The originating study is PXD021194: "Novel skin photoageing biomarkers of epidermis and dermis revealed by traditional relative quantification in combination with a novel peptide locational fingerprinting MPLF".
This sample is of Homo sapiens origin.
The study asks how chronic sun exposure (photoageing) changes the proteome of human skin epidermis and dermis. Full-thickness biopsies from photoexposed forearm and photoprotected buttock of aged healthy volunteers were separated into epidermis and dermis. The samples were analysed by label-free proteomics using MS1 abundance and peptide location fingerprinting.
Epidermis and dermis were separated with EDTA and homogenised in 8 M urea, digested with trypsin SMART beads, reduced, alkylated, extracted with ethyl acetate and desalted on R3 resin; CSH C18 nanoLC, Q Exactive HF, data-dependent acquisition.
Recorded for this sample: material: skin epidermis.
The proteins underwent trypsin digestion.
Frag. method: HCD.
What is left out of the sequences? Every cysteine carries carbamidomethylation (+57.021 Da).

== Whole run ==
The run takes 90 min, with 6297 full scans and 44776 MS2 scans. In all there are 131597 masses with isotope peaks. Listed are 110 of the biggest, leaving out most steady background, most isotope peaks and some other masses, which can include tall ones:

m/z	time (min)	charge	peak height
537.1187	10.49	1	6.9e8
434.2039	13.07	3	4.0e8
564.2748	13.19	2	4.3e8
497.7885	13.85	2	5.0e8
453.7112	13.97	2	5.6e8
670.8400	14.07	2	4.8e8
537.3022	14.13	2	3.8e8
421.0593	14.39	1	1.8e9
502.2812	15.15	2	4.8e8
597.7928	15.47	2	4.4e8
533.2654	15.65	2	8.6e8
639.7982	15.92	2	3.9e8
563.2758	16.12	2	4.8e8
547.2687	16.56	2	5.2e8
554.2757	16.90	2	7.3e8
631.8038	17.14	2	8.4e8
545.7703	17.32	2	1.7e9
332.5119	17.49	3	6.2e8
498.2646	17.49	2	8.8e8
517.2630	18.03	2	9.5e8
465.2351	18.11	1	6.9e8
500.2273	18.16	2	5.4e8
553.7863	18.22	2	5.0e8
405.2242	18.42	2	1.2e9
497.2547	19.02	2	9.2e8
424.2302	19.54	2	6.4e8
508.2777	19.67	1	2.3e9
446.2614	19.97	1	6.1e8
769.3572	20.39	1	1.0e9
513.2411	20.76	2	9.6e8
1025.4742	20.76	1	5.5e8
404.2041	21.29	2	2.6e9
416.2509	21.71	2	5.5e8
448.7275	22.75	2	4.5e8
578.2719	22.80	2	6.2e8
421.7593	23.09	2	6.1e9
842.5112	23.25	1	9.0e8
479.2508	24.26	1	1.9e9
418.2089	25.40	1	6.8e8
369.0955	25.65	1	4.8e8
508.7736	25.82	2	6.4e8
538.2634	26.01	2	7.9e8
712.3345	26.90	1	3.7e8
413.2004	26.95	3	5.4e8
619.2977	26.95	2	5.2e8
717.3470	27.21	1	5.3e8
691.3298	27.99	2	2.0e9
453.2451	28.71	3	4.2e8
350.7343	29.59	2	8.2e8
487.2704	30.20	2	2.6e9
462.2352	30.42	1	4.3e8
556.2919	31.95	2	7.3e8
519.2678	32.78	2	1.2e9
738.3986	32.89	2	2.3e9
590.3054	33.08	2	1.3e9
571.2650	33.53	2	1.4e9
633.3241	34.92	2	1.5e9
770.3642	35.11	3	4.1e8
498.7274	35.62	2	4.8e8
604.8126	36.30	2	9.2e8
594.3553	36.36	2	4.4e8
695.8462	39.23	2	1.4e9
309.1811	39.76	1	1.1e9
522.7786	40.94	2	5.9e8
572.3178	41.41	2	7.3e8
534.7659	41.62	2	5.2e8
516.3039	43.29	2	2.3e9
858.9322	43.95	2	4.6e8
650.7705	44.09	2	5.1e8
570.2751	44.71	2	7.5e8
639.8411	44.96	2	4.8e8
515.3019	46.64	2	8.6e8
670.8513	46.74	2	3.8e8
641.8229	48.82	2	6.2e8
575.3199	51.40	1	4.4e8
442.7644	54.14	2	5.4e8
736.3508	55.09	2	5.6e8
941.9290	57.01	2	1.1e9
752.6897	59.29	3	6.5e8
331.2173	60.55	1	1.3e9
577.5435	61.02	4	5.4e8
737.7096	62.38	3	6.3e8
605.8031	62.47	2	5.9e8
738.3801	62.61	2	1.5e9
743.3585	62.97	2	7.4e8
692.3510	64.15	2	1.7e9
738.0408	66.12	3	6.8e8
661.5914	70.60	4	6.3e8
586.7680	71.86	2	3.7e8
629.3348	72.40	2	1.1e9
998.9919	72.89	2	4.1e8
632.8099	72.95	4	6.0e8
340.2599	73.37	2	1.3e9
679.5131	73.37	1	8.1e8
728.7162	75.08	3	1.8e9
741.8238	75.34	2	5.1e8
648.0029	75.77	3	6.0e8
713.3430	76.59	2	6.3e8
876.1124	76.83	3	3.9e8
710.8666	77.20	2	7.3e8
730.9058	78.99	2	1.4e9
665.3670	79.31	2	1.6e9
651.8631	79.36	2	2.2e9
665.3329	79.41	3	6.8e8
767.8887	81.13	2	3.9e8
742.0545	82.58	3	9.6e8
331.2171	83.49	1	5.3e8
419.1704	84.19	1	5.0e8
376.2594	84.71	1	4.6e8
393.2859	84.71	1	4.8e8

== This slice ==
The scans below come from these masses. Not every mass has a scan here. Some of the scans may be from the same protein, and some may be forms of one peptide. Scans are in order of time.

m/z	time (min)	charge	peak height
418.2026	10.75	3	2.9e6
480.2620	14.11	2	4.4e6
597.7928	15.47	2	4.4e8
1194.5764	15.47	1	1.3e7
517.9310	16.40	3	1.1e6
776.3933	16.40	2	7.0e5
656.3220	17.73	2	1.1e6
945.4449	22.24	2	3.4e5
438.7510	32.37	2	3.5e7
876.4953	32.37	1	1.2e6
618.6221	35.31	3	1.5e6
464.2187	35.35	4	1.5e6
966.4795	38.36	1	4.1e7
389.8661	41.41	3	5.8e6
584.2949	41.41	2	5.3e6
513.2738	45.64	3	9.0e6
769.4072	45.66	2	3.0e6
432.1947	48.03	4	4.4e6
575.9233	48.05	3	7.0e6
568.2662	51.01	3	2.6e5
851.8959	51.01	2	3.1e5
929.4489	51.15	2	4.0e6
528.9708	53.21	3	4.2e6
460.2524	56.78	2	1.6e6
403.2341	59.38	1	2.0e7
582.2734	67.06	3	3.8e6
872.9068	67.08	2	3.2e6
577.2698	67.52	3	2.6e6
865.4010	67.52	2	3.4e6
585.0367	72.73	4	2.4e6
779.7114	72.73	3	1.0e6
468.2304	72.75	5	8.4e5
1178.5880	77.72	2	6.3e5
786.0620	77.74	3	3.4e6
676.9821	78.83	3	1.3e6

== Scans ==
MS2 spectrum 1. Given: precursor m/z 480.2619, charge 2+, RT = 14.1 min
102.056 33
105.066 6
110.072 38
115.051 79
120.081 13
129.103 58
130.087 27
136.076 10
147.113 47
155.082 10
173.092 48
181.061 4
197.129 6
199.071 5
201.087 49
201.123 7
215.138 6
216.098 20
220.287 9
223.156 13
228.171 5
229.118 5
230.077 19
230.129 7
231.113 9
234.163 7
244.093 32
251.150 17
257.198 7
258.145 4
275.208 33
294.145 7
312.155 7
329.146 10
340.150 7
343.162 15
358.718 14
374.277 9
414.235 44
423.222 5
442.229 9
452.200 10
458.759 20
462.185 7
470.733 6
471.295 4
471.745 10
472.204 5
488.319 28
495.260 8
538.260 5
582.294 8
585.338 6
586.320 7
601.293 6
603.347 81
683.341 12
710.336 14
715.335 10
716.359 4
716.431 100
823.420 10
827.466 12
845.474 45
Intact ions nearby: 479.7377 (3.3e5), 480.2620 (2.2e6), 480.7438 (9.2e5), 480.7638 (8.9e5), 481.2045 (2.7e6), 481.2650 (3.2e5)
Peak assignments: y_1 at 147.113; y_2 at 275.208; y_3 at 374.277; y_4 at 488.319; y_5 at 603.347; y_6 at 716.431; y_6++ at 358.718; y_7 at 845.474; b_1 at 115.051; b_2 at 244.093; b_4 at 472.204; y_1-H2O at 129.103; y_1-NH3 at 130.087; y_2-H2O at 257.198; y_4-NH3 at 471.295; y_5-H2O at 585.338; y_5-NH3 at 586.320; y_7-H2O at 827.466; y_7-H2O++ at 414.235; a_2 at 216.098; p-NH3++ at 471.745; int(ID-CO) at 201.123; int(VK) at 228.171; int(ID) at 229.118; int(DN) at 230.077; int(DNV) at 329.146; int(IDN) at 343.162; int(IDNV) at 442.229; immonium E at 102.056
Proposed peptide: [Carbamyl]-AEIDNVKK
Confidence in the match: fairly high
Source protein: Keratin, type II cytoskeletal 5 (KRT5, P13647) (or a close relative)

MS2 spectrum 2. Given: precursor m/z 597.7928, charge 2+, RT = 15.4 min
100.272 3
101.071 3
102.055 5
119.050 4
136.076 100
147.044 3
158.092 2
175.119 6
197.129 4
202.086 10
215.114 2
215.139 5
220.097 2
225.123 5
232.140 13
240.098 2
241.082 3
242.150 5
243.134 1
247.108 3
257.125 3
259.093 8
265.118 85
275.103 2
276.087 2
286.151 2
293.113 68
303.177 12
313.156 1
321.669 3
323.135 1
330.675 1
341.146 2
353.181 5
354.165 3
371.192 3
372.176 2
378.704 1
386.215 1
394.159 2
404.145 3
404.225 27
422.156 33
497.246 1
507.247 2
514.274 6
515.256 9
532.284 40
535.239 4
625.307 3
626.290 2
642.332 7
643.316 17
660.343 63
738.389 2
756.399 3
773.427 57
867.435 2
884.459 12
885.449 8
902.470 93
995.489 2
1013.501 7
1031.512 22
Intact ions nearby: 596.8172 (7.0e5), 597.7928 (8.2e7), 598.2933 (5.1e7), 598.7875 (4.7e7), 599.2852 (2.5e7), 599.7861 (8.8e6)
Peak assignments: y_1 at 175.119; y_2 at 232.140; y_3 at 303.177; y_4 at 404.225; y_5 at 532.284; y_6 at 660.343; y_6++ at 330.675; y_7 at 773.427; y_8 at 902.470; y_9 at 1031.512; b_2 at 293.113; b_3 at 422.156; b_4 at 535.239; y_1-NH3 at 158.092; y_2-NH3 at 215.114; y_3-NH3 at 286.151; y_4-H2O at 386.215; y_5-H2O at 514.274; y_5-NH3 at 515.256; y_6-H2O at 642.332; y_6-NH3 at 643.316; y_6-H2O++ at 321.669; y_7-NH3 at 756.399; y_7-NH3++ at 378.704; y_8-H2O at 884.459; y_8-NH3 at 885.449; y_9-H2O at 1013.501; b_2-H2O at 275.103; b_3-H2O at 404.145; a_2 at 265.118; a_3 at 394.159; a_4 at 507.247; int(EL-CO) at 215.139; int(EL-H2O) at 225.123; int(EE-H2O) at 241.082; int(LQ) at 242.150; int(EL) at 243.134; int(QQ) at 257.125; int(EE) at 259.093; int(ELQ-H2O) at 353.181; int(EEL-H2O) at 354.165; int(ELQ) at 371.192; int(EEL) at 372.176; immonium Q at 101.071; immonium E at 102.055; immonium Y at 136.076
Proposed peptide: YEELQQTAGR
Confidence in the match: high
Source protein: Keratin, type II cytoskeletal 5 (KRT5, P13647) (or a close relative)

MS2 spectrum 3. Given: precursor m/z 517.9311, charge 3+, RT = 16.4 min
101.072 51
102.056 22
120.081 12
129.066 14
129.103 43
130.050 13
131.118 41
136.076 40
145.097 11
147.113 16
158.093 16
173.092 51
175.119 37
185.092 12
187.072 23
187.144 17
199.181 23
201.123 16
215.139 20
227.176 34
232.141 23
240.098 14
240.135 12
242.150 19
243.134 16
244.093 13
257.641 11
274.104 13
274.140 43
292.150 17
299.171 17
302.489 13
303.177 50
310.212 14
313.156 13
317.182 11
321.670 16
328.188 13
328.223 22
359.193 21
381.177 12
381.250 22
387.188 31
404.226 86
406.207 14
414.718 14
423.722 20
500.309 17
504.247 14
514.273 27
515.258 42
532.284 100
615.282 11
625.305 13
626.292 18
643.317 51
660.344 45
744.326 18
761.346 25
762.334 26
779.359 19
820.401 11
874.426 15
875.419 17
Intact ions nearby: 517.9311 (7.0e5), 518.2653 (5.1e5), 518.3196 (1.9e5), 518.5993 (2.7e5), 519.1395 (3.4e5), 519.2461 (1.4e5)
Compared with scan 2, this peptide measures about 357.20 Da heavier. Shared peaks include scan 2's y_1, y_2, y_3, y_4, y_5 and y_6. Shifted by that mass: that scan's b_3 to 779.359 (b_6 here).
Peak assignments: y_1 at 175.119; y_2 at 232.141; y_3 at 303.177; y_4 at 404.226; y_5 at 532.284; y_6 at 660.344; b_6 at 779.359; b_10++ at 625.305; y_1-NH3 at 158.093; y_5-H2O at 514.273; y_5-NH3 at 515.258; y_5-H2O++ at 257.641; y_6-NH3 at 643.317; y_6-H2O++ at 321.670; b_4-NH3 at 504.247; b_6-H2O at 761.346; b_6-NH3 at 762.334; b_6-H2O++ at 381.177; b_7-H2O at 874.426; b_7-NH3 at 875.419; a_1 at 101.072; int(AG) at 129.066; int(TA-CO) at 145.097; int(TA) at 173.092; int(EL-CO) at 215.139; int(LQ) at 242.150; int(EL) at 243.134; immonium E at 102.056; immonium Y at 136.076
Proposed peptide: QTKYEELQQTAGR
Confidence in the match: high
Source protein: Keratin, type II cytoskeletal 5 (KRT5, P13647) (or a close relative)

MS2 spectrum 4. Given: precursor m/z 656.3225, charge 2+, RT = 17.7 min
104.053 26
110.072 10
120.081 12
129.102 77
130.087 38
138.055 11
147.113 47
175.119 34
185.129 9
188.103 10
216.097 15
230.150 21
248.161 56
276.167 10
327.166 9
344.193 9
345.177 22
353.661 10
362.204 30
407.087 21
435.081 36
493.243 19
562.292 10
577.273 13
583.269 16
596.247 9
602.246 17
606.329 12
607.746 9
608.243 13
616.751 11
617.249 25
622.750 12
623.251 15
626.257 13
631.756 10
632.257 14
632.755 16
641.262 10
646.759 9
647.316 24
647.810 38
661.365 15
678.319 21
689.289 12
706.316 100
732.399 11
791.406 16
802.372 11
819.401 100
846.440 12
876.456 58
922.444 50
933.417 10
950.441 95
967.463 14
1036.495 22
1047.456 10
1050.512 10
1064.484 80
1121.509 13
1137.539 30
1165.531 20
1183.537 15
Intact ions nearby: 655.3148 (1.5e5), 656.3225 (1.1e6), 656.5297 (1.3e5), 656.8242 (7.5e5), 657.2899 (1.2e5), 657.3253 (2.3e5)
Peak assignments: y_1 at 147.113; y_2 at 248.161; y_3 at 362.204; y_4 at 493.243; y_5 at 606.329; b_4 at 577.273; b_5 at 706.316; b_5++ at 353.661; b_6 at 819.401; b_7 at 950.441; b_8 at 1064.484; b_9 at 1165.531; b_9++ at 583.269; y_1-H2O at 129.102; y_1-NH3 at 130.087; y_2-H2O at 230.150; y_3-H2O at 344.193; y_3-NH3 at 345.177; b_5-NH3 at 689.289; b_6-NH3 at 802.372; b_7-NH3 at 933.417; b_8-NH3 at 1047.456; a_5 at 678.319; a_6 at 791.406; a_7 at 922.444; a_8 at 1036.495; a_9 at 1137.539; p-H2O++ at 647.316; p-NH3++ at 647.810; int(NT-CO) at 188.103; int(NT) at 216.097; immonium M at 104.053
Proposed peptide: REYQELMNTK
Confidence in the match: high
Source protein: Keratin, type II cytoskeletal 5 (KRT5, P13647) (or a close relative)

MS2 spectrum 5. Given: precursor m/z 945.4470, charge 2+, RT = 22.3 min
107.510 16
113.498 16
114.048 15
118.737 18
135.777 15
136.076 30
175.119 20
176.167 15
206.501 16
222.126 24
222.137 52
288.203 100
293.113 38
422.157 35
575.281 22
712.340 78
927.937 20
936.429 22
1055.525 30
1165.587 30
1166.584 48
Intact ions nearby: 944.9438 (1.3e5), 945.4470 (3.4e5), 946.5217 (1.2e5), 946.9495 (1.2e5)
Peak assignments: y_1 at 175.119; y_2 at 288.203; y_5 at 575.281; y_6 at 712.340; b_2 at 293.113; b_3 at 422.157; p-NH3++ at 936.429; immonium Y at 136.076
Proposed peptide: YEELQQ[Deamidated]TAGRHGDDLR selected as M+1
Confidence in the match: low
Lower-ranked matches: YEELQ[Deamidated]QTAGRHGDDLR selected as M+1, low
Source protein: Keratin, type II cytoskeletal 5 (KRT5, P13647) (or a close relative), if the peptide is right

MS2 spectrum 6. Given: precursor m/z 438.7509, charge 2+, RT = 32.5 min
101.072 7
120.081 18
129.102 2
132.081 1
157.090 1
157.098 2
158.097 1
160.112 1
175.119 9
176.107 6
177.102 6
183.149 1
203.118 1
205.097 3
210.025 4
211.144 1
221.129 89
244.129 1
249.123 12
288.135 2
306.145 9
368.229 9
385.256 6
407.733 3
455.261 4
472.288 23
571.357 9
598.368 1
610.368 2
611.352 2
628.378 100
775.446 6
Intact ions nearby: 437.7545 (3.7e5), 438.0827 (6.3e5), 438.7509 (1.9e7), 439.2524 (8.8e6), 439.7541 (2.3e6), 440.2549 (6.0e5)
Peak assignments: y_1 at 175.119; y_3 at 385.256; y_4 at 472.288; y_5 at 571.357; y_6 at 628.378; y_7 at 775.446; b_2 at 249.123; b_3 at 306.145; y_3-NH3 at 368.229; y_4-NH3 at 455.261; y_6-H2O at 610.368; y_6-NH3 at 611.352; b_3-H2O at 288.135; a_2 at 221.129; int(GV-CO) at 129.102; int(GV) at 157.098; int(FG-CO) at 177.102; int(PL-CO) at 183.149; int(FG) at 205.097; int(PL) at 211.144; int(GVS) at 244.129; immonium F at 120.081
Proposed peptide: TFGVSPLR
Confidence in the match: high
Source protein: Protein KPLCE (KPLCE, Q5T750)

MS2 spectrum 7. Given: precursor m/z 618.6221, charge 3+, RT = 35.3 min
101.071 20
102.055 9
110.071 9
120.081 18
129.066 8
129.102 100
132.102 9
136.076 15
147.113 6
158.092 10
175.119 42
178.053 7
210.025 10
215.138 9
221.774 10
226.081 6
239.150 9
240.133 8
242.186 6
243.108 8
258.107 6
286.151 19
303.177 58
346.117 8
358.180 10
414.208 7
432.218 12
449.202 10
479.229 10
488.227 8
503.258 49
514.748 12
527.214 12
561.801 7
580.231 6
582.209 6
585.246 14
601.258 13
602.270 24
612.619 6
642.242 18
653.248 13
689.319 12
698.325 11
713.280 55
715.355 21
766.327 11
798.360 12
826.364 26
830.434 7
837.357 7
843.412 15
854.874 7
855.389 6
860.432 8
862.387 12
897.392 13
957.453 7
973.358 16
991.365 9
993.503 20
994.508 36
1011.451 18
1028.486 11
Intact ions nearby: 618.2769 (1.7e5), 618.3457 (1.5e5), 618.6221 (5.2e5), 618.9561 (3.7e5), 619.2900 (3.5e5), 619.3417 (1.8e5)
Peak assignments: y_1 at 175.119; y_2 at 303.177; y_3 at 432.218; y_4 at 503.258; y_5 at 642.242; y_6 at 713.280; y_7 at 826.364; y_8 at 897.392; y_8++ at 449.202; y_9 at 1011.451; b_4 at 488.227; b_5 at 602.270; b_6 at 715.355; b_6++ at 358.180; b_7 at 843.412; b_8 at 957.453; b_8++ at 479.229; b_9 at 1028.486; b_9++ at 514.748; y_1-NH3 at 158.092; y_2-NH3 at 286.151; y_3-H2O at 414.208; y_15-NH3++ at 854.874; b_2-H2O at 239.150; b_2-NH3 at 240.133; b_2-H2O++ at 120.081; b_5-NH3 at 585.246; b_6-NH3 at 698.325; p-H2O+++ at 612.619; int(QN) at 243.108; int(EQ) at 258.107; int(CAN) at 346.117; immonium Q at 101.071; immonium E at 102.055
Proposed peptide: KQCANLQNAIADAEQR with an aluminium ion in place of three protons (+23.958 Da); the site is not settled
Confidence in the match: fairly high
Source protein: Keratin, type II cytoskeletal 5 (KRT5, P13647) (or a close relative)

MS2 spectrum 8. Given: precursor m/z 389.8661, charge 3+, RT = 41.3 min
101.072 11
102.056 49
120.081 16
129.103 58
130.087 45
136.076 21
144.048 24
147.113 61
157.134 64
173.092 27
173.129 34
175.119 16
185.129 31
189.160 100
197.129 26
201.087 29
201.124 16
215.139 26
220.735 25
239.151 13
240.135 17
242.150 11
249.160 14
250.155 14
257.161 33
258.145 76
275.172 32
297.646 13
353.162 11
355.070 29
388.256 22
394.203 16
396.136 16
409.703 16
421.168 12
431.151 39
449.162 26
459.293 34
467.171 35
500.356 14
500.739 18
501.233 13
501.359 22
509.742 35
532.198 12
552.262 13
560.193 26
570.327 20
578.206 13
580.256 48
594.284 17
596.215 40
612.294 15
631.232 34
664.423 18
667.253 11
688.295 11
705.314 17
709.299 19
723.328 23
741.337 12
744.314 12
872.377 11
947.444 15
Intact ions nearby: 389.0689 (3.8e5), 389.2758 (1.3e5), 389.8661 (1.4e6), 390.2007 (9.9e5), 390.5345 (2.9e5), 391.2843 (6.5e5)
Peak assignments: y_1 at 147.113; y_2 at 275.172; y_3 at 388.256; y_4 at 459.293; y_6 at 741.337; b_2 at 185.129; b_5 at 580.256; b_6 at 709.299; y_1-H2O at 129.103; y_1-NH3 at 130.087; y_2-H2O at 257.161; y_2-NH3 at 258.145; y_5-H2O at 570.327; y_6-H2O at 723.328; a_2 at 157.134; a_5 at 552.262; int(ELE[Cation:Al]) at 396.136; int(AELE[Cation:Al]) at 467.171; immonium Q at 101.072; immonium E at 102.056
Proposed peptide: LAELEEALQK with an aluminium ion in place of three protons (+23.958 Da); the site is not settled
Confidence in the match: fairly high
Source protein: Keratin, type II cytoskeletal 5 (KRT5, P13647) (or a close relative)

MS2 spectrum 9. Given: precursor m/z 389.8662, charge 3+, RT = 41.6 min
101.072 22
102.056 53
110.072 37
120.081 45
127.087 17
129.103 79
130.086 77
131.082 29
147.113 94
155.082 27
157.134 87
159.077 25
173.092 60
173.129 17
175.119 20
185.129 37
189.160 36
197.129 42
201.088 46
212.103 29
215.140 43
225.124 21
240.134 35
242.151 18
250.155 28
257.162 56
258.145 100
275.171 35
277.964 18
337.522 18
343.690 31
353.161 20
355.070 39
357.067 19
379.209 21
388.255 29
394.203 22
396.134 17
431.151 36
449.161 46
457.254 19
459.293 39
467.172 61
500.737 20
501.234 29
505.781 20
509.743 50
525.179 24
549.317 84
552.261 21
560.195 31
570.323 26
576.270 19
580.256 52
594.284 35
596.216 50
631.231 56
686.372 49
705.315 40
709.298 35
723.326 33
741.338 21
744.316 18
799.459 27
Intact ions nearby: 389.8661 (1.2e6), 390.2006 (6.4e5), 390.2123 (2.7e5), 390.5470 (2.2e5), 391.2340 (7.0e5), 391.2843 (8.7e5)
The same precursor as scan 8 and at about the same time. A modification may sit on another residue here, which would move the fragments between the two sites. The peaks in common include scan 8's b_2, b_6, y_1, y_2, y_3, y_4 and y_6.
Peak assignments: y_1 at 147.113; y_2 at 275.171; y_3 at 388.255; y_4 at 459.293; y_6 at 741.338; b_2 at 185.129; b_6 at 709.298; y_1-H2O at 129.103; y_1-NH3 at 130.086; y_2-H2O at 257.162; y_2-NH3 at 258.145; y_5-H2O at 594.284; y_6-H2O at 723.326; a_2 at 157.134; int(LEE[Cation:Al]) at 396.134; int(LEE[Cation:Al]A) at 467.172; int(ELEE[Cation:Al]) at 525.179; immonium Q at 101.072; immonium E at 102.056
Proposed peptide: LAELEEALQK plus an aluminium ion in place of three protons (+23.958 Da), site not determined
Confidence in the match: fairly high
Source protein: Keratin, type II cytoskeletal 5 (KRT5, P13647) (or a close relative)

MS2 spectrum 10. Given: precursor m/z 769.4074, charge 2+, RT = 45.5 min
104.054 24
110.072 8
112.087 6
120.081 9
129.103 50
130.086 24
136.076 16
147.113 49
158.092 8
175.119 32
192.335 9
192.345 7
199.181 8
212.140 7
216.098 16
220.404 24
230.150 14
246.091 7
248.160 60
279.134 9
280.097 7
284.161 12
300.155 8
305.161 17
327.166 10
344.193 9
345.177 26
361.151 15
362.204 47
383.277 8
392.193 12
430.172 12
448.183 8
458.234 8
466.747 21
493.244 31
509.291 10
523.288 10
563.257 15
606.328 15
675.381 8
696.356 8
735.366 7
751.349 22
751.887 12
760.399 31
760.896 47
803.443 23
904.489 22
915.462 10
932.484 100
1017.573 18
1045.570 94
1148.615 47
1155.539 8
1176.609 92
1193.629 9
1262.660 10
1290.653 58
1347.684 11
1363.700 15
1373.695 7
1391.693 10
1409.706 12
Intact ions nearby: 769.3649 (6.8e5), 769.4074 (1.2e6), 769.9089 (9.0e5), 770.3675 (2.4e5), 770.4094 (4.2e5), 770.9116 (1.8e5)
Against scan 4, this peptide measures about 226.17 Da heavier. Recurring here: scan 4's y_1, y_2, y_3, y_4 and y_5. Shifted by that mass, divided by the ion's charge: scan 4's b_4 to 803.443 (b_6 here), b_5 to 932.484 (b_7 here), b_5++ to 466.747 (b_7++ here), b_6 to 1045.570 (b_8 here), b_7 to 1176.609 (b_9 here).
Peak assignments: y_1 at 147.113; y_2 at 248.160; y_3 at 362.204; y_4 at 493.244; y_5 at 606.328; y_6 at 735.366; y_9 at 1155.539; b_3 at 383.277; b_5 at 675.381; b_6 at 803.443; b_7 at 932.484; b_7++ at 466.747; b_8 at 1045.570; b_8++ at 523.288; b_9 at 1176.609; b_10 at 1290.653; b_11 at 1391.693; b_11++ at 696.356; y_1-H2O at 129.103; y_1-NH3 at 130.086; y_2-H2O at 230.150; y_3-H2O at 344.193; y_3-NH3 at 345.177; b_7-NH3 at 915.462; b_7-NH3++ at 458.234; b_11-H2O at 1373.695; a_2 at 199.181; a_7 at 904.489; a_8 at 1017.573; a_9 at 1148.615; a_10 at 1262.660; a_11 at 1363.700; p-H2O++ at 760.399; p-NH3++ at 760.896; int(NT) at 216.098; int(MN) at 246.091; immonium M at 104.054; immonium R-NH3 at 112.087; immonium Y at 136.076
Proposed peptide: LLREYQELMNTK
Confidence in the match: high
Source protein: Keratin, type II cytoskeletal 5 (KRT5, P13647) (or a close relative)

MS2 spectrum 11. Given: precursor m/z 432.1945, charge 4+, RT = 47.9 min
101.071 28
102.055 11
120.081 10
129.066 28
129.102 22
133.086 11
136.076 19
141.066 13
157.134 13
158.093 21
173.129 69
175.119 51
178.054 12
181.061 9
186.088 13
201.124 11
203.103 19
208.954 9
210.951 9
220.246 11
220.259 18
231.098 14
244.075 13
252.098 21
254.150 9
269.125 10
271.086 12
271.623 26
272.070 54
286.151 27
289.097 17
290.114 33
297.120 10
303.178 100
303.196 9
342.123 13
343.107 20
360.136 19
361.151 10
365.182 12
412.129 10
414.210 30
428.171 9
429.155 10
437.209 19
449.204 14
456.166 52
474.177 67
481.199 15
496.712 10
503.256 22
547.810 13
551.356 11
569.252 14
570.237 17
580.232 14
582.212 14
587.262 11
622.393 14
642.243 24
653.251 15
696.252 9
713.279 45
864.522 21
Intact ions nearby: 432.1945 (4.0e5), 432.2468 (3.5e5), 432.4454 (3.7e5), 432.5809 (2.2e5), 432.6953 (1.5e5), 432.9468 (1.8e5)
Relative to scan 7, the neutral mass is about 128.10 Da lighter. The peaks in common include that scan's y_1, y_2, y_4, y_5, y_6 and y_8++. Shifted by that mass: scan 7's b_4 to 360.136 (b_3 here), b_5 to 474.177 (b_4 here), b_6 to 587.262 (b_5 here).
Peak assignments: y_1 at 175.119; y_2 at 303.178; y_4 at 503.256; y_5 at 642.243; y_6 at 713.279; y_8++ at 449.204; b_2 at 289.097; b_3 at 360.136; b_4 at 474.177; b_5 at 587.262; y_1-NH3 at 158.093; y_2-NH3 at 286.151; y_3-H2O at 414.210; y_6-NH3 at 696.252; b_2-H2O at 271.086; b_2-NH3 at 272.070; b_3-H2O at 342.123; b_3-NH3 at 343.107; b_4-H2O at 456.166; b_5-H2O at 569.252; b_5-NH3 at 570.237; a_1 at 101.071; int(AN) at 186.088; immonium E at 102.055
Proposed peptide: QCANLQNAIADAEQR + an aluminium ion in place of three protons (+23.958 Da) (site open)
Confidence in the match: fairly high
Source protein: Keratin, type II cytoskeletal 5 (KRT5, P13647) (or a close relative)

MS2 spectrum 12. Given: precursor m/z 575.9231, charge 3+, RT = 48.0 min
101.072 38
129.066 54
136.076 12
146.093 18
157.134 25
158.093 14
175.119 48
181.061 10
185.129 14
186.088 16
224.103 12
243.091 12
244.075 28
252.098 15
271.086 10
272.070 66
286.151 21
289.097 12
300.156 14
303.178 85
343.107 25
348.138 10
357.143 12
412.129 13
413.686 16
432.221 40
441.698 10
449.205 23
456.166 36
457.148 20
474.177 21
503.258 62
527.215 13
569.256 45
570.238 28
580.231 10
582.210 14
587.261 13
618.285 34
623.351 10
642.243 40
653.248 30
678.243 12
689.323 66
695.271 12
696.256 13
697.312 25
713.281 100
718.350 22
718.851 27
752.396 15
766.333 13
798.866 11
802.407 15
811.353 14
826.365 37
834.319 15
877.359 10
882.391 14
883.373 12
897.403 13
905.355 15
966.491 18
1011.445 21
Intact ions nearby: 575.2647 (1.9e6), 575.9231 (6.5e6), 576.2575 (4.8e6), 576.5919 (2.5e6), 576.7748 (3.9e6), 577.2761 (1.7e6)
Same neutral mass as scan 11, at another charge and at about the same time. Recurring here: scan 11's b_4, b_5, y_1, y_2, y_4, y_5, y_6 and y_8++.
Peak assignments: y_1 at 175.119; y_2 at 303.178; y_3 at 432.221; y_4 at 503.258; y_5 at 642.243; y_6 at 713.281; y_6++ at 357.143; y_7 at 826.365; y_7++ at 413.686; y_8 at 897.403; y_8++ at 449.205; y_9 at 1011.445; b_2 at 289.097; b_4 at 474.177; b_5 at 587.261; y_1-NH3 at 158.093; y_2-NH3 at 286.151; y_6-H2O at 695.271; y_6-NH3 at 696.256; y_6-H2O++ at 348.138; y_11-NH3++ at 618.285; b_2-H2O at 271.086; b_2-NH3 at 272.070; b_3-NH3 at 343.107; b_4-H2O at 456.166; b_4-NH3 at 457.148; b_5-H2O at 569.256; b_6-H2O at 697.312; b_7-H2O at 811.353; b_8-H2O at 882.391; b_8-NH3 at 883.373; a_1 at 101.072; int(AI-CO) at 157.134; int(AI) at 185.129; int(AN) at 186.088
Proposed peptide: QCANLQNAIADAEQR with an aluminium ion in place of three protons (+23.958 Da); the site is not settled
Confidence in the match: fairly high
Source protein: Keratin, type II cytoskeletal 5 (KRT5, P13647) (or a close relative)

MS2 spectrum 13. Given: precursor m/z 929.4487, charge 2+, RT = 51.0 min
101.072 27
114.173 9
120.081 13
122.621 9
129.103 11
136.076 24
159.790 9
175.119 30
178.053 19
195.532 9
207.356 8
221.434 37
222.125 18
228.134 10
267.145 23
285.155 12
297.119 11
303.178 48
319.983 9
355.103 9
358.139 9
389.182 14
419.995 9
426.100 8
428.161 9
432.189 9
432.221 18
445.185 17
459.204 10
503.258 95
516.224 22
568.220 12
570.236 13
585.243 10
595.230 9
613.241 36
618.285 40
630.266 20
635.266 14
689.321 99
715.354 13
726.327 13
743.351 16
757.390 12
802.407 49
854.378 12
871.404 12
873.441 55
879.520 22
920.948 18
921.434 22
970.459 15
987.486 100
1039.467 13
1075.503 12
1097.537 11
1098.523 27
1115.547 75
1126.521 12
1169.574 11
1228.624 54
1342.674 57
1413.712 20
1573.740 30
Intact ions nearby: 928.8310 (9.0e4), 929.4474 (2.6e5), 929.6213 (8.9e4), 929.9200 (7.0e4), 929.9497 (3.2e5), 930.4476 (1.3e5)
Compared with scan 7, this peptide measures about 4.04 Da heavier. Shared peaks include scan 7's y_1, y_2, y_3 and y_4.
Peak assignments: y_1 at 175.119; y_2 at 303.178; y_3 at 432.221; y_4 at 503.258; y_5 at 618.285; y_6 at 689.321; y_7 at 802.407; y_8 at 873.441; y_9 at 987.486; y_10 at 1115.547; y_11 at 1228.624; y_12 at 1342.674; y_13 at 1413.712; y_14 at 1573.740; b_2 at 285.155; b_3 at 445.185; b_4 at 516.224; b_5 at 630.266; b_6 at 743.351; b_7 at 871.404; b_10 at 1169.574; y_9-NH3 at 970.459; y_10-H2O at 1097.537; y_10-NH3 at 1098.523; b_2-H2O at 267.145; b_3-NH3 at 428.161; b_5-NH3 at 613.241; b_6-NH3 at 726.327; b_7-NH3 at 854.378; b_9-NH3 at 1039.467; a_1 at 129.103; a_6 at 715.354; int(NL) at 228.134; int(CANL) at 459.204; immonium Q at 101.072
Proposed peptide: [Formyl]-KQCANLQNAIADAEQR
Confidence in the match: medium
Lower-ranked matches: K[Formyl]QCANLQNAIADAEQR, very low
The peaks do not settle the modification site.
Source protein: Keratin, type II cytoskeletal 5 (KRT5, P13647) (or a close relative)

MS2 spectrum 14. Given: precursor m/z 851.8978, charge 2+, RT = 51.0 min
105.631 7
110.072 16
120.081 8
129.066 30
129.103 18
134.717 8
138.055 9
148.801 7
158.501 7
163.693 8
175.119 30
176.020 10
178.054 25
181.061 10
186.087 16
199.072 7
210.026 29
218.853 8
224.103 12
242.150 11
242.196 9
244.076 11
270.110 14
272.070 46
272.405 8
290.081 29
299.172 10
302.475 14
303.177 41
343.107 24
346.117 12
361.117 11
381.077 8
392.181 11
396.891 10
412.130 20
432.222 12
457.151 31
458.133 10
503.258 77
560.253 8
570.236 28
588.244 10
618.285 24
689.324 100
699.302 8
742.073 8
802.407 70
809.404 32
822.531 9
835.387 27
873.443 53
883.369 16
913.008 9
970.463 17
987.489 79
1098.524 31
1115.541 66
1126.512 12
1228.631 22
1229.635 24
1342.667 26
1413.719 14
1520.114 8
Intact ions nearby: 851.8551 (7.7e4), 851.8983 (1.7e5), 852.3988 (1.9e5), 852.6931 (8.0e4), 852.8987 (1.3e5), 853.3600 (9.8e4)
Relative to scan 12, the neutral mass is about 22.97 Da lighter. The peaks in common include that scan's y_1, y_2, y_3 and y_4.
Peak assignments: y_1 at 175.119; y_2 at 303.177; y_3 at 432.222; y_4 at 503.258; y_5 at 618.285; y_6 at 689.324; y_7 at 802.407; y_8 at 873.443; y_9 at 987.489; y_10 at 1115.541; y_11 at 1228.631; y_12 at 1342.667; y_13 at 1413.719; b_2 at 290.081; b_3 at 361.117; b_5 at 588.244; y_9-NH3 at 970.463; y_10-NH3 at 1098.524; b_2-H2O at 272.070; b_3-H2O at 343.107; b_4-H2O at 457.151; b_4-NH3 at 458.133; b_5-H2O at 570.236; b_8-H2O at 883.369; a_5 at 560.253; int(AN) at 186.087; int(LQ) at 242.150; int(ANL) at 299.172; int(CAN) at 346.117; y_11 M+1 at 1229.635
Proposed peptide: Q[Deamidated]CANLQNAIADAEQR
Confidence in the match: high
Source protein: Keratin, type II cytoskeletal 5 (KRT5, P13647) (or a close relative)

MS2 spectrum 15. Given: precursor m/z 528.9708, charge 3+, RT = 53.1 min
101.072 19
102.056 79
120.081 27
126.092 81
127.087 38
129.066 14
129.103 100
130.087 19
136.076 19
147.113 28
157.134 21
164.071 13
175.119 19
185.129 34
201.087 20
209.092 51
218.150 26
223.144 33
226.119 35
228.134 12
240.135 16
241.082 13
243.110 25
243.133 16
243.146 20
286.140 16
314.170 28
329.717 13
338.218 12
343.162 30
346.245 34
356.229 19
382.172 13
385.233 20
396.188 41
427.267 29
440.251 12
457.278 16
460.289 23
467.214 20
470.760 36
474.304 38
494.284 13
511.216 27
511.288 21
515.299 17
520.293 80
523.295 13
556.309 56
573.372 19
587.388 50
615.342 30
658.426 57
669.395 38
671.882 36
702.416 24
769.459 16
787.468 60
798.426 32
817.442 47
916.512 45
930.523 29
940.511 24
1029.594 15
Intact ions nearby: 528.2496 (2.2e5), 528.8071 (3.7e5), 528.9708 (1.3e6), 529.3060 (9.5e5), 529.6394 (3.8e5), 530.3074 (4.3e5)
Peak assignments: y_1 at 147.113; y_2 at 218.150; y_3 at 346.245; y_4 at 474.304; y_5 at 587.388; y_6 at 658.426; y_6++ at 329.717; y_7 at 787.468; y_8 at 916.512; y_9 at 1029.594; y_9++ at 515.299; y_11++ at 615.342; y_12++ at 671.882; b_2 at 243.146; b_3 at 356.229; b_4 at 427.267; b_5 at 556.309; b_6 at 669.395; y_1-H2O at 129.103; y_1-NH3 at 130.087; y_4-NH3 at 457.278; y_7-H2O at 769.459; y_7-H2O++ at 385.233; b_2-NH3 at 226.119; b_3-H2O at 338.218; p-NH3+++ at 523.295; int(LA-CO) at 157.134; int(LA) at 185.129; int(AE) at 201.087; int(EL) at 243.133; int(LAE) at 314.170; immonium Q at 101.072; immonium E at 102.056
Proposed peptide: NKLAELEEALQKAK
Confidence in the match: high
Source protein: Keratin, type II cytoskeletal 5 (KRT5, P13647) (or a close relative)

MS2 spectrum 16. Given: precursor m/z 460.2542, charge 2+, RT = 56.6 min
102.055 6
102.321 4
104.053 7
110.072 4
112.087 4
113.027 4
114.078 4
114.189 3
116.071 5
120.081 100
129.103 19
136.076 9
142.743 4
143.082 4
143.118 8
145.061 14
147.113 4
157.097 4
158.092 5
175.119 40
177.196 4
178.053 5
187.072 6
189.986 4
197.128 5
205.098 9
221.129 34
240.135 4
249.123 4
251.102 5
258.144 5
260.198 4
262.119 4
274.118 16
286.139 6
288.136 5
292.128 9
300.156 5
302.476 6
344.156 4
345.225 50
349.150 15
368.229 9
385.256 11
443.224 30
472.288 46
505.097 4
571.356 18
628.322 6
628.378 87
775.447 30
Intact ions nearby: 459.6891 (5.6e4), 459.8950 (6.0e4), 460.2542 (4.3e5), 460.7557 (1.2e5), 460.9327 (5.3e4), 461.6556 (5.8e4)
Against scan 6, this peptide measures about 43.01 Da heavier. The peaks in common include scan 6's y_1, y_3, y_4, y_5, y_6 and y_7. Moved by the same mass: scan 6's b_2 to 292.128, b_3 to 349.150.
Peak assignments: y_1 at 175.119; y_3 at 385.256; y_4 at 472.288; y_5 at 571.356; y_6 at 628.378; y_7 at 775.447; b_1 at 145.061; b_2 at 292.128; b_3 at 349.150; y_1-NH3 at 158.092; y_3-NH3 at 368.229; b_2-H2O at 274.118; int(GV-CO) at 129.103; int(GV) at 157.097; int(FG) at 205.098; immonium R-NH3 at 112.087; immonium F at 120.081
Proposed peptide: [Carbamyl]-TFGVSPLR
Confidence in the match: fairly high
Source protein: Protein KPLCE (KPLCE, Q5T750)

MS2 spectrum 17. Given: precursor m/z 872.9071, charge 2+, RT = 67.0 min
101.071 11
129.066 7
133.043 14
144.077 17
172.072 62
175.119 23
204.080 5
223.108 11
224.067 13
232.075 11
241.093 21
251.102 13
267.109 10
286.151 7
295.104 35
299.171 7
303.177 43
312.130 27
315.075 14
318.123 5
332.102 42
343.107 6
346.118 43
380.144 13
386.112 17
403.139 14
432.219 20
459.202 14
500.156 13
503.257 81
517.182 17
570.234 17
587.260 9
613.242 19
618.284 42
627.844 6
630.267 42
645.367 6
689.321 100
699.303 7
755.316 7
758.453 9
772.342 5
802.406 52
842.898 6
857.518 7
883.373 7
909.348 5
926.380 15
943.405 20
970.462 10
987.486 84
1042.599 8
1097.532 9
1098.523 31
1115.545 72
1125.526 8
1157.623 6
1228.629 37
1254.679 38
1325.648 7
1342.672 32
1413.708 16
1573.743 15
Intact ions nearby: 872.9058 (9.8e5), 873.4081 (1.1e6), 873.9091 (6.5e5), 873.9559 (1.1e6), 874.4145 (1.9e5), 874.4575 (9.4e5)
Compared with scan 11, this peptide measures about 19.05 Da heavier. Recurring here: that scan's y_1, y_2 and y_4.
Peak assignments: y_1 at 175.119; y_2 at 303.177; y_3 at 432.219; y_4 at 503.257; y_5 at 618.284; y_6 at 689.321; y_7 at 802.406; y_9 at 987.486; y_10 at 1115.545; y_11 at 1228.629; y_12 at 1342.672; y_13 at 1413.708; y_14 at 1573.743; b_1 at 172.072; b_2 at 332.102; b_3 at 403.139; b_4 at 517.182; b_5 at 630.267; b_8 at 943.405; y_2-NH3 at 286.151; y_9-NH3 at 970.462; y_10-H2O at 1097.532; y_10-NH3 at 1098.523; y_12-NH3 at 1325.648; b_2-NH3 at 315.075; b_3-NH3 at 386.112; b_4-NH3 at 500.156; b_5-NH3 at 613.242; b_8-NH3 at 926.380; a_1 at 144.077; int(CA-CO) at 204.080; int(CA) at 232.075; int(ANL) at 299.171; int(CAN) at 346.118; int(CANL) at 459.202; immonium Q at 101.071; immonium C(cam) at 133.043
Proposed peptide: [Carbamyl]-QCANLQNAIADAEQR
Confidence in the match: fairly high
Source protein: Keratin, type II cytoskeletal 5 (KRT5, P13647) (or a close relative)

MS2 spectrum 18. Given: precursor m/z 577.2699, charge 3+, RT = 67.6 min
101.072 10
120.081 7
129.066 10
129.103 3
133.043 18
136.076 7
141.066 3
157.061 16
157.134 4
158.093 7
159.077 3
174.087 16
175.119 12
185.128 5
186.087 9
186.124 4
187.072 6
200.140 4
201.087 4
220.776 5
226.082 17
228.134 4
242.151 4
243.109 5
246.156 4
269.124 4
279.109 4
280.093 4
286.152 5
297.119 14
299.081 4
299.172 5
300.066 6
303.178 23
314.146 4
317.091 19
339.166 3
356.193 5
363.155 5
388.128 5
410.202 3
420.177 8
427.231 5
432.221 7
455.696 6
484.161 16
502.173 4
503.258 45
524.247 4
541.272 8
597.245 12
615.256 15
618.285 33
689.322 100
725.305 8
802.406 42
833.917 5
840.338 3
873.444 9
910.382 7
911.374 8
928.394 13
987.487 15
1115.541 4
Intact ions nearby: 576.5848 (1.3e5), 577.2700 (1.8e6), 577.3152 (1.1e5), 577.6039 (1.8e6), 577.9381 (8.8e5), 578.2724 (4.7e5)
Against scan 11, this peptide measures about 4.04 Da heavier. The peaks in common include scan 11's y_1, y_2 and y_4.
Peak assignments: y_1 at 175.119; y_2 at 303.178; y_3 at 432.221; y_4 at 503.258; y_5 at 618.285; y_6 at 689.322; y_7 at 802.406; y_8 at 873.444; y_9 at 987.487; y_10 at 1115.541; b_1 at 157.061; b_2 at 317.091; b_3 at 388.128; b_4 at 502.173; b_5 at 615.256; b_8 at 928.394; y_1-NH3 at 158.093; y_2-NH3 at 286.152; b_2-H2O at 299.081; b_2-NH3 at 300.066; b_4-H2O at 484.161; b_5-H2O at 597.245; b_6-H2O at 725.305; b_7-NH3 at 840.338; b_8-H2O at 910.382; b_8-NH3 at 911.374; a_1 at 129.066; int(AI-CO) at 157.134; int(AD-CO) at 159.077; int(AI) at 185.128; int(AN) at 186.087; int(AD) at 187.072; int(NL-CO) at 200.140; int(AE) at 201.087; int(NL) at 228.134; int(LQ) at 242.151; int(QN) at 243.109; int(ANL) at 299.172; int(QNA) at 314.146; int(NLQ) at 356.193; int(ANLQ) at 427.231; immonium Q at 101.072; immonium C(cam) at 133.043
Proposed peptide: [Formyl]-QCANLQNAIADAEQR
Confidence in the match: fairly high
Source protein: Keratin, type II cytoskeletal 5 (KRT5, P13647) (or a close relative)

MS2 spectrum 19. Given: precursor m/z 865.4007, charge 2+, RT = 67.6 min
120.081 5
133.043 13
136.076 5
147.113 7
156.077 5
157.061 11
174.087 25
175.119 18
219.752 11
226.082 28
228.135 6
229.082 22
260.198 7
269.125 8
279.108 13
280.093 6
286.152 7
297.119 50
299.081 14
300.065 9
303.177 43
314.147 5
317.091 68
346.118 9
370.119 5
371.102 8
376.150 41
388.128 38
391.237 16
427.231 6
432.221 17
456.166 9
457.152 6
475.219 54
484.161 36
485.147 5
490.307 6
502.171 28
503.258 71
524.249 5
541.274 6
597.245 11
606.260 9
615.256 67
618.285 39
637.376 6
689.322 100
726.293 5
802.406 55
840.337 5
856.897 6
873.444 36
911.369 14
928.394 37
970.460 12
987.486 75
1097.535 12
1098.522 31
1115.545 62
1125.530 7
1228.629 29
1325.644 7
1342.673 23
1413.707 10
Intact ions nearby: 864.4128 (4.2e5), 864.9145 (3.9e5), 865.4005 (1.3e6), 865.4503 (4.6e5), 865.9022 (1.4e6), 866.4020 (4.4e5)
Same neutral mass as scan 18, in a different charge state and at about the same time. Shared peaks include that scan's y_3, y_4, y_5, y_6, y_7, y_8, y_9 and y_10.
Peak assignments: y_1 at 175.119; y_2 at 303.177; y_3 at 432.221; y_4 at 503.258; y_5 at 618.285; y_6 at 689.322; y_7 at 802.406; y_8 at 873.444; y_9 at 987.486; y_10 at 1115.545; y_11 at 1228.629; y_12 at 1342.673; y_13 at 1413.707; b_1 at 157.061; b_2 at 317.091; b_3 at 388.128; b_4 at 502.171; b_5 at 615.256; b_8 at 928.394; y_2-NH3 at 286.152; y_9-NH3 at 970.460; y_10-H2O at 1097.535; y_10-NH3 at 1098.522; y_12-NH3 at 1325.644; b_2-H2O at 299.081; b_2-NH3 at 300.065; b_3-H2O at 370.119; b_3-NH3 at 371.102; b_4-H2O at 484.161; b_4-NH3 at 485.147; b_5-H2O at 597.245; b_6-NH3 at 726.293; b_7-NH3 at 840.337; b_8-NH3 at 911.369; int(NL) at 228.135; int(QNA) at 314.147; int(CAN) at 346.118; int(ANLQ) at 427.231; immonium C(cam) at 133.043
Proposed peptide: [Formyl]-QCANLQNAIADAEQR
Confidence in the match: low
Source protein: Keratin, type II cytoskeletal 5 (KRT5, P13647) (or a close relative), if the peptide is right

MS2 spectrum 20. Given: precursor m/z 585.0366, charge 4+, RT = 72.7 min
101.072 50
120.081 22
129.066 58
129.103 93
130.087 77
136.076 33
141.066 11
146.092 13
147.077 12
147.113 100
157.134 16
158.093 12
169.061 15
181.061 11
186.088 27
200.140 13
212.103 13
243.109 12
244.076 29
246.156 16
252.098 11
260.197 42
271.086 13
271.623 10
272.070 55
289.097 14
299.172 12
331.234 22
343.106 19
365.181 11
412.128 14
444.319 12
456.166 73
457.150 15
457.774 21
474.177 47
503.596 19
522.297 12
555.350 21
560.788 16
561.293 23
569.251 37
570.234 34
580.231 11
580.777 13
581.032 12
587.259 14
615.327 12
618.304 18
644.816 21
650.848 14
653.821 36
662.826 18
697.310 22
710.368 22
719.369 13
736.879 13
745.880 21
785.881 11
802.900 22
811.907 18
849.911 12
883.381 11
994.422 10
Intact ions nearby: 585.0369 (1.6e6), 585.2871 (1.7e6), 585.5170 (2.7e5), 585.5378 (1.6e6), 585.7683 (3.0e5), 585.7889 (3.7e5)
Against scan 11, the neutral mass is about 611.37 Da heavier. Recurring here: that scan's b_2, b_4 and b_5.
Peak assignments: y_1 at 147.113; y_2 at 260.197; y_3 at 331.234; y_4 at 444.319; y_8++ at 457.774; y_9++ at 522.297; y_12++ at 662.826; y_13++ at 719.369; y_14+++ at 503.596; y_15++ at 811.907; b_2 at 289.097; b_4 at 474.177; b_5 at 587.259; y_1-H2O at 129.103; y_1-NH3 at 130.087; y_5-H2O at 555.350; y_11-H2O++ at 618.304; y_12-H2O++ at 653.821; y_13-H2O++ at 710.368; y_14-H2O++ at 745.880; y_15-H2O++ at 802.900; b_2-H2O at 271.086; b_2-NH3 at 272.070; b_3-NH3 at 343.106; b_4-H2O at 456.166; b_4-NH3 at 457.150; b_5-H2O at 569.251; b_5-NH3 at 570.234; b_6-H2O at 697.310; b_8-NH3 at 883.381; a_1 at 101.072; p-NH3++++ at 580.777; int(AN-CO) at 158.093; int(AN) at 186.088; int(QN) at 243.109; int(ANL) at 299.172; p-NH3++++ M+1 at 581.032
Proposed peptide: QCANLQNAIADAEQRGELALK with an aluminium ion in place of three protons (+23.958 Da); the site is not settled
Confidence in the match: fairly high
Source protein: Keratin, type II cytoskeletal 5 (KRT5, P13647) (or a close relative)

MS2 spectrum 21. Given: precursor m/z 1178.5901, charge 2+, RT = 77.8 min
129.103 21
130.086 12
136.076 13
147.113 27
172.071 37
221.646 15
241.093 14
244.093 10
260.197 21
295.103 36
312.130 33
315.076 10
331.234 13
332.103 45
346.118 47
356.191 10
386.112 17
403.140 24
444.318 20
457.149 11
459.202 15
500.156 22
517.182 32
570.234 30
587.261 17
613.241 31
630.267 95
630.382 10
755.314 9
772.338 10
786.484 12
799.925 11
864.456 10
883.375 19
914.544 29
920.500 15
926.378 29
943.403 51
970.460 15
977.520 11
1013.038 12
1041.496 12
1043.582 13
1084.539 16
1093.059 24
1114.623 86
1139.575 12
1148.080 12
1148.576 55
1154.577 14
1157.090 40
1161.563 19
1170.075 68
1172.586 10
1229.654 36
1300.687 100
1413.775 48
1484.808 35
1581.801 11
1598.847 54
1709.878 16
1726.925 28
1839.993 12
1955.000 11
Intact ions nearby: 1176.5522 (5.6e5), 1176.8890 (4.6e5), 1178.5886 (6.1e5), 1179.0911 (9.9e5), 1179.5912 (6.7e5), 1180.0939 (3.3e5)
Against scan 17, the neutral mass is about 611.37 Da heavier. Recurring here: scan 17's b_1, b_2, b_3, b_4, b_5 and b_8. Moved by the same mass: scan 17's y_1 to 786.484 (y_7 here), y_2 to 914.544 (y_8 here), y_3 to 1043.582 (y_9 here), y_4 to 1114.623 (y_10 here), y_5 to 1229.654 (y_11 here).
Peak assignments: y_1 at 147.113; y_2 at 260.197; y_3 at 331.234; y_4 at 444.318; y_6 at 630.382; y_7 at 786.484; y_8 at 914.544; y_9 at 1043.582; y_10 at 1114.623; y_11 at 1229.654; y_12 at 1300.687; y_13 at 1413.775; y_14 at 1484.808; y_15 at 1598.847; y_15++ at 799.925; y_16 at 1726.925; y_17 at 1839.993; y_17++ at 920.500; y_18++ at 977.520; y_19++ at 1013.038; y_20++ at 1093.059; b_1 at 172.071; b_2 at 332.103; b_3 at 403.140; b_4 at 517.182; b_5 at 630.267; b_8 at 943.403; y_1-H2O at 129.103; y_1-NH3 at 130.086; y_16-NH3 at 1709.878; y_20-NH3++ at 1084.539; b_2-NH3 at 315.076; b_3-NH3 at 386.112; b_4-NH3 at 500.156; b_5-NH3 at 613.241; b_8-NH3 at 926.378; p-NH3++ at 1170.075; int(CAN) at 346.118; int(NLQ) at 356.191; int(CANL) at 459.202
Proposed peptide: [Carbamyl]-QCANLQNAIADAEQRGELALK
Confidence in the match: fairly high
Source protein: Keratin, type II cytoskeletal 5 (KRT5, P13647) (or a close relative)

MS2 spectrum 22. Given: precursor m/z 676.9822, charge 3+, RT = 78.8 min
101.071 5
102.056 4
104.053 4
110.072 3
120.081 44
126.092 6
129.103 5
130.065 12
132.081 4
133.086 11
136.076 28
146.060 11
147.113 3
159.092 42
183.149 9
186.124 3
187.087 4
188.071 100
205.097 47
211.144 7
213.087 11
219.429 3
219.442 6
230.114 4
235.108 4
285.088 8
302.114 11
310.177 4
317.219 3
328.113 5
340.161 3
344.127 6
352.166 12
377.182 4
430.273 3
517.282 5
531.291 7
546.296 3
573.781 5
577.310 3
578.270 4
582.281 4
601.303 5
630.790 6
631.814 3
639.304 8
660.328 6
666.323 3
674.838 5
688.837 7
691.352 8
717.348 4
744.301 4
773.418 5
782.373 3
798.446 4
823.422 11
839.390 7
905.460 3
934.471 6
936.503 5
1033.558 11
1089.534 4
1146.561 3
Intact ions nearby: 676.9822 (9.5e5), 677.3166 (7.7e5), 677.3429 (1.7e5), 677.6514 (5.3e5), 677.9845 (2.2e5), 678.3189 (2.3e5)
Peak assignments: y_1 at 205.097; y_2 at 352.166; b_3 at 340.161; b_5 at 578.270; b_6 at 691.352; b_8 at 934.471; b_10 at 1146.561; b_10++ at 573.781; b_11++ at 639.304; b_12++ at 688.837; b_14++ at 839.390; y_1-H2O at 187.087; b_11-NH3++ at 630.790; int(DPD) at 328.113; int(PDM) at 344.127; int(PQTHL) at 577.310; int(PDMVWD) at 744.301; immonium Q at 101.071; immonium M at 104.053; immonium H at 110.072; immonium F at 120.081; immonium W at 159.092
Proposed peptide: NPQTHLKDPDMVWDFW
Confidence in the match: high
Source protein: Catalase (CAT, P04040)

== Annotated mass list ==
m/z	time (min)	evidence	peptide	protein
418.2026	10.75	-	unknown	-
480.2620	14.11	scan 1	[Carbamyl]-AEIDNVKK	KRT5 (or a close relative)
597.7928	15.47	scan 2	YEELQQTAGR	KRT5 (or a close relative)
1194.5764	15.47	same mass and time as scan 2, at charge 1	YEELQQTAGR	KRT5 (or a close relative)
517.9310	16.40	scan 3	QTKYEELQQTAGR	KRT5 (or a close relative)
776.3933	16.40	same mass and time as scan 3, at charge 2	QTKYEELQQTAGR	KRT5 (or a close relative)
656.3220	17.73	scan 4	REYQELMNTK	KRT5 (or a close relative)
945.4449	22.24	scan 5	YEELQQ[Deamidated]TAGRHGDDLR selected as M+1 (only a guess)	KRT5 (or a close relative), if the peptide is right
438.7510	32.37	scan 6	TFGVSPLR	KPLCE
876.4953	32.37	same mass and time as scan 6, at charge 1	TFGVSPLR	KPLCE
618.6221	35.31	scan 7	KQCANLQNAIADAEQR and an aluminium ion in place of three protons (+23.958 Da), position not fixed by the fragments	KRT5 (or a close relative)
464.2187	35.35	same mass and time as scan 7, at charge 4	KQCANLQNAIADAEQR, carrying an aluminium ion in place of three protons (+23.958 Da) at an undetermined site	KRT5 (or a close relative)
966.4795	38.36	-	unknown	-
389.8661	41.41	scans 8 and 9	LAELEEALQK and an aluminium ion in place of three protons (+23.958 Da), position not fixed by the fragments	KRT5 (or a close relative)
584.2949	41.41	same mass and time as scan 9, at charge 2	LAELEEALQK, carrying an aluminium ion in place of three protons (+23.958 Da) at an undetermined site	KRT5 (or a close relative)
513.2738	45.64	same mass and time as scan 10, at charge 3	LLREYQELMNTK	KRT5 (or a close relative)
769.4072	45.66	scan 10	LLREYQELMNTK	KRT5 (or a close relative)
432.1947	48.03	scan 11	QCANLQNAIADAEQR plus an aluminium ion in place of three protons (+23.958 Da), site not determined	KRT5 (or a close relative)
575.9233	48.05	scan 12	QCANLQNAIADAEQR with an aluminium ion in place of three protons (+23.958 Da) (unlocalised)	KRT5 (or a close relative)
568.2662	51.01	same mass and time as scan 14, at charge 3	Q[Deamidated]CANLQNAIADAEQR	KRT5 (or a close relative)
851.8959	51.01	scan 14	Q[Deamidated]CANLQNAIADAEQR	KRT5 (or a close relative)
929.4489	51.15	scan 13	[Formyl]-KQCANLQNAIADAEQR (site uncertain)	KRT5 (or a close relative)
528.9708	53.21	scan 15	NKLAELEEALQKAK	KRT5 (or a close relative)
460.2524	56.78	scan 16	[Carbamyl]-TFGVSPLR	KPLCE
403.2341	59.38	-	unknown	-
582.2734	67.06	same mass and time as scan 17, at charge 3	[Carbamyl]-QCANLQNAIADAEQR	KRT5 (or a close relative)
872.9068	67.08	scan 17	[Carbamyl]-QCANLQNAIADAEQR	KRT5 (or a close relative)
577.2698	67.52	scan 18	[Formyl]-QCANLQNAIADAEQR	KRT5 (or a close relative)
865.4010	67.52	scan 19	[Formyl]-QCANLQNAIADAEQR (uncertain)	KRT5 (or a close relative), if the peptide is right
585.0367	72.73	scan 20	QCANLQNAIADAEQRGELALK + an aluminium ion in place of three protons (+23.958 Da) (site open)	KRT5 (or a close relative)
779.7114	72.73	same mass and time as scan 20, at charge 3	QCANLQNAIADAEQRGELALK with an aluminium ion in place of three protons (+23.958 Da) (unlocalised)	KRT5 (or a close relative)
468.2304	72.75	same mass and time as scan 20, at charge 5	QCANLQNAIADAEQRGELALK and an aluminium ion in place of three protons (+23.958 Da), position not fixed by the fragments	KRT5 (or a close relative)
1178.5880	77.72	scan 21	[Carbamyl]-QCANLQNAIADAEQRGELALK	KRT5 (or a close relative)
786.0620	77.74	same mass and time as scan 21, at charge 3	[Carbamyl]-QCANLQNAIADAEQRGELALK	KRT5 (or a close relative)
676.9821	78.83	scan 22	NPQTHLKDPDMVWDFW	CAT

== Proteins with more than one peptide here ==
- Scans 1, 2, 3, 4, 7, 8, 9, 10, 11, 12, 13, 14, 15, 17, 18, 20 and 21: 10 peptides of Keratin, type II cytoskeletal 5 (KRT5, P13647). These scans cover residues 362-374, 398-426, 430-443 and 449-460 of its 590 residues. Scans 5 and 19 may belong here too.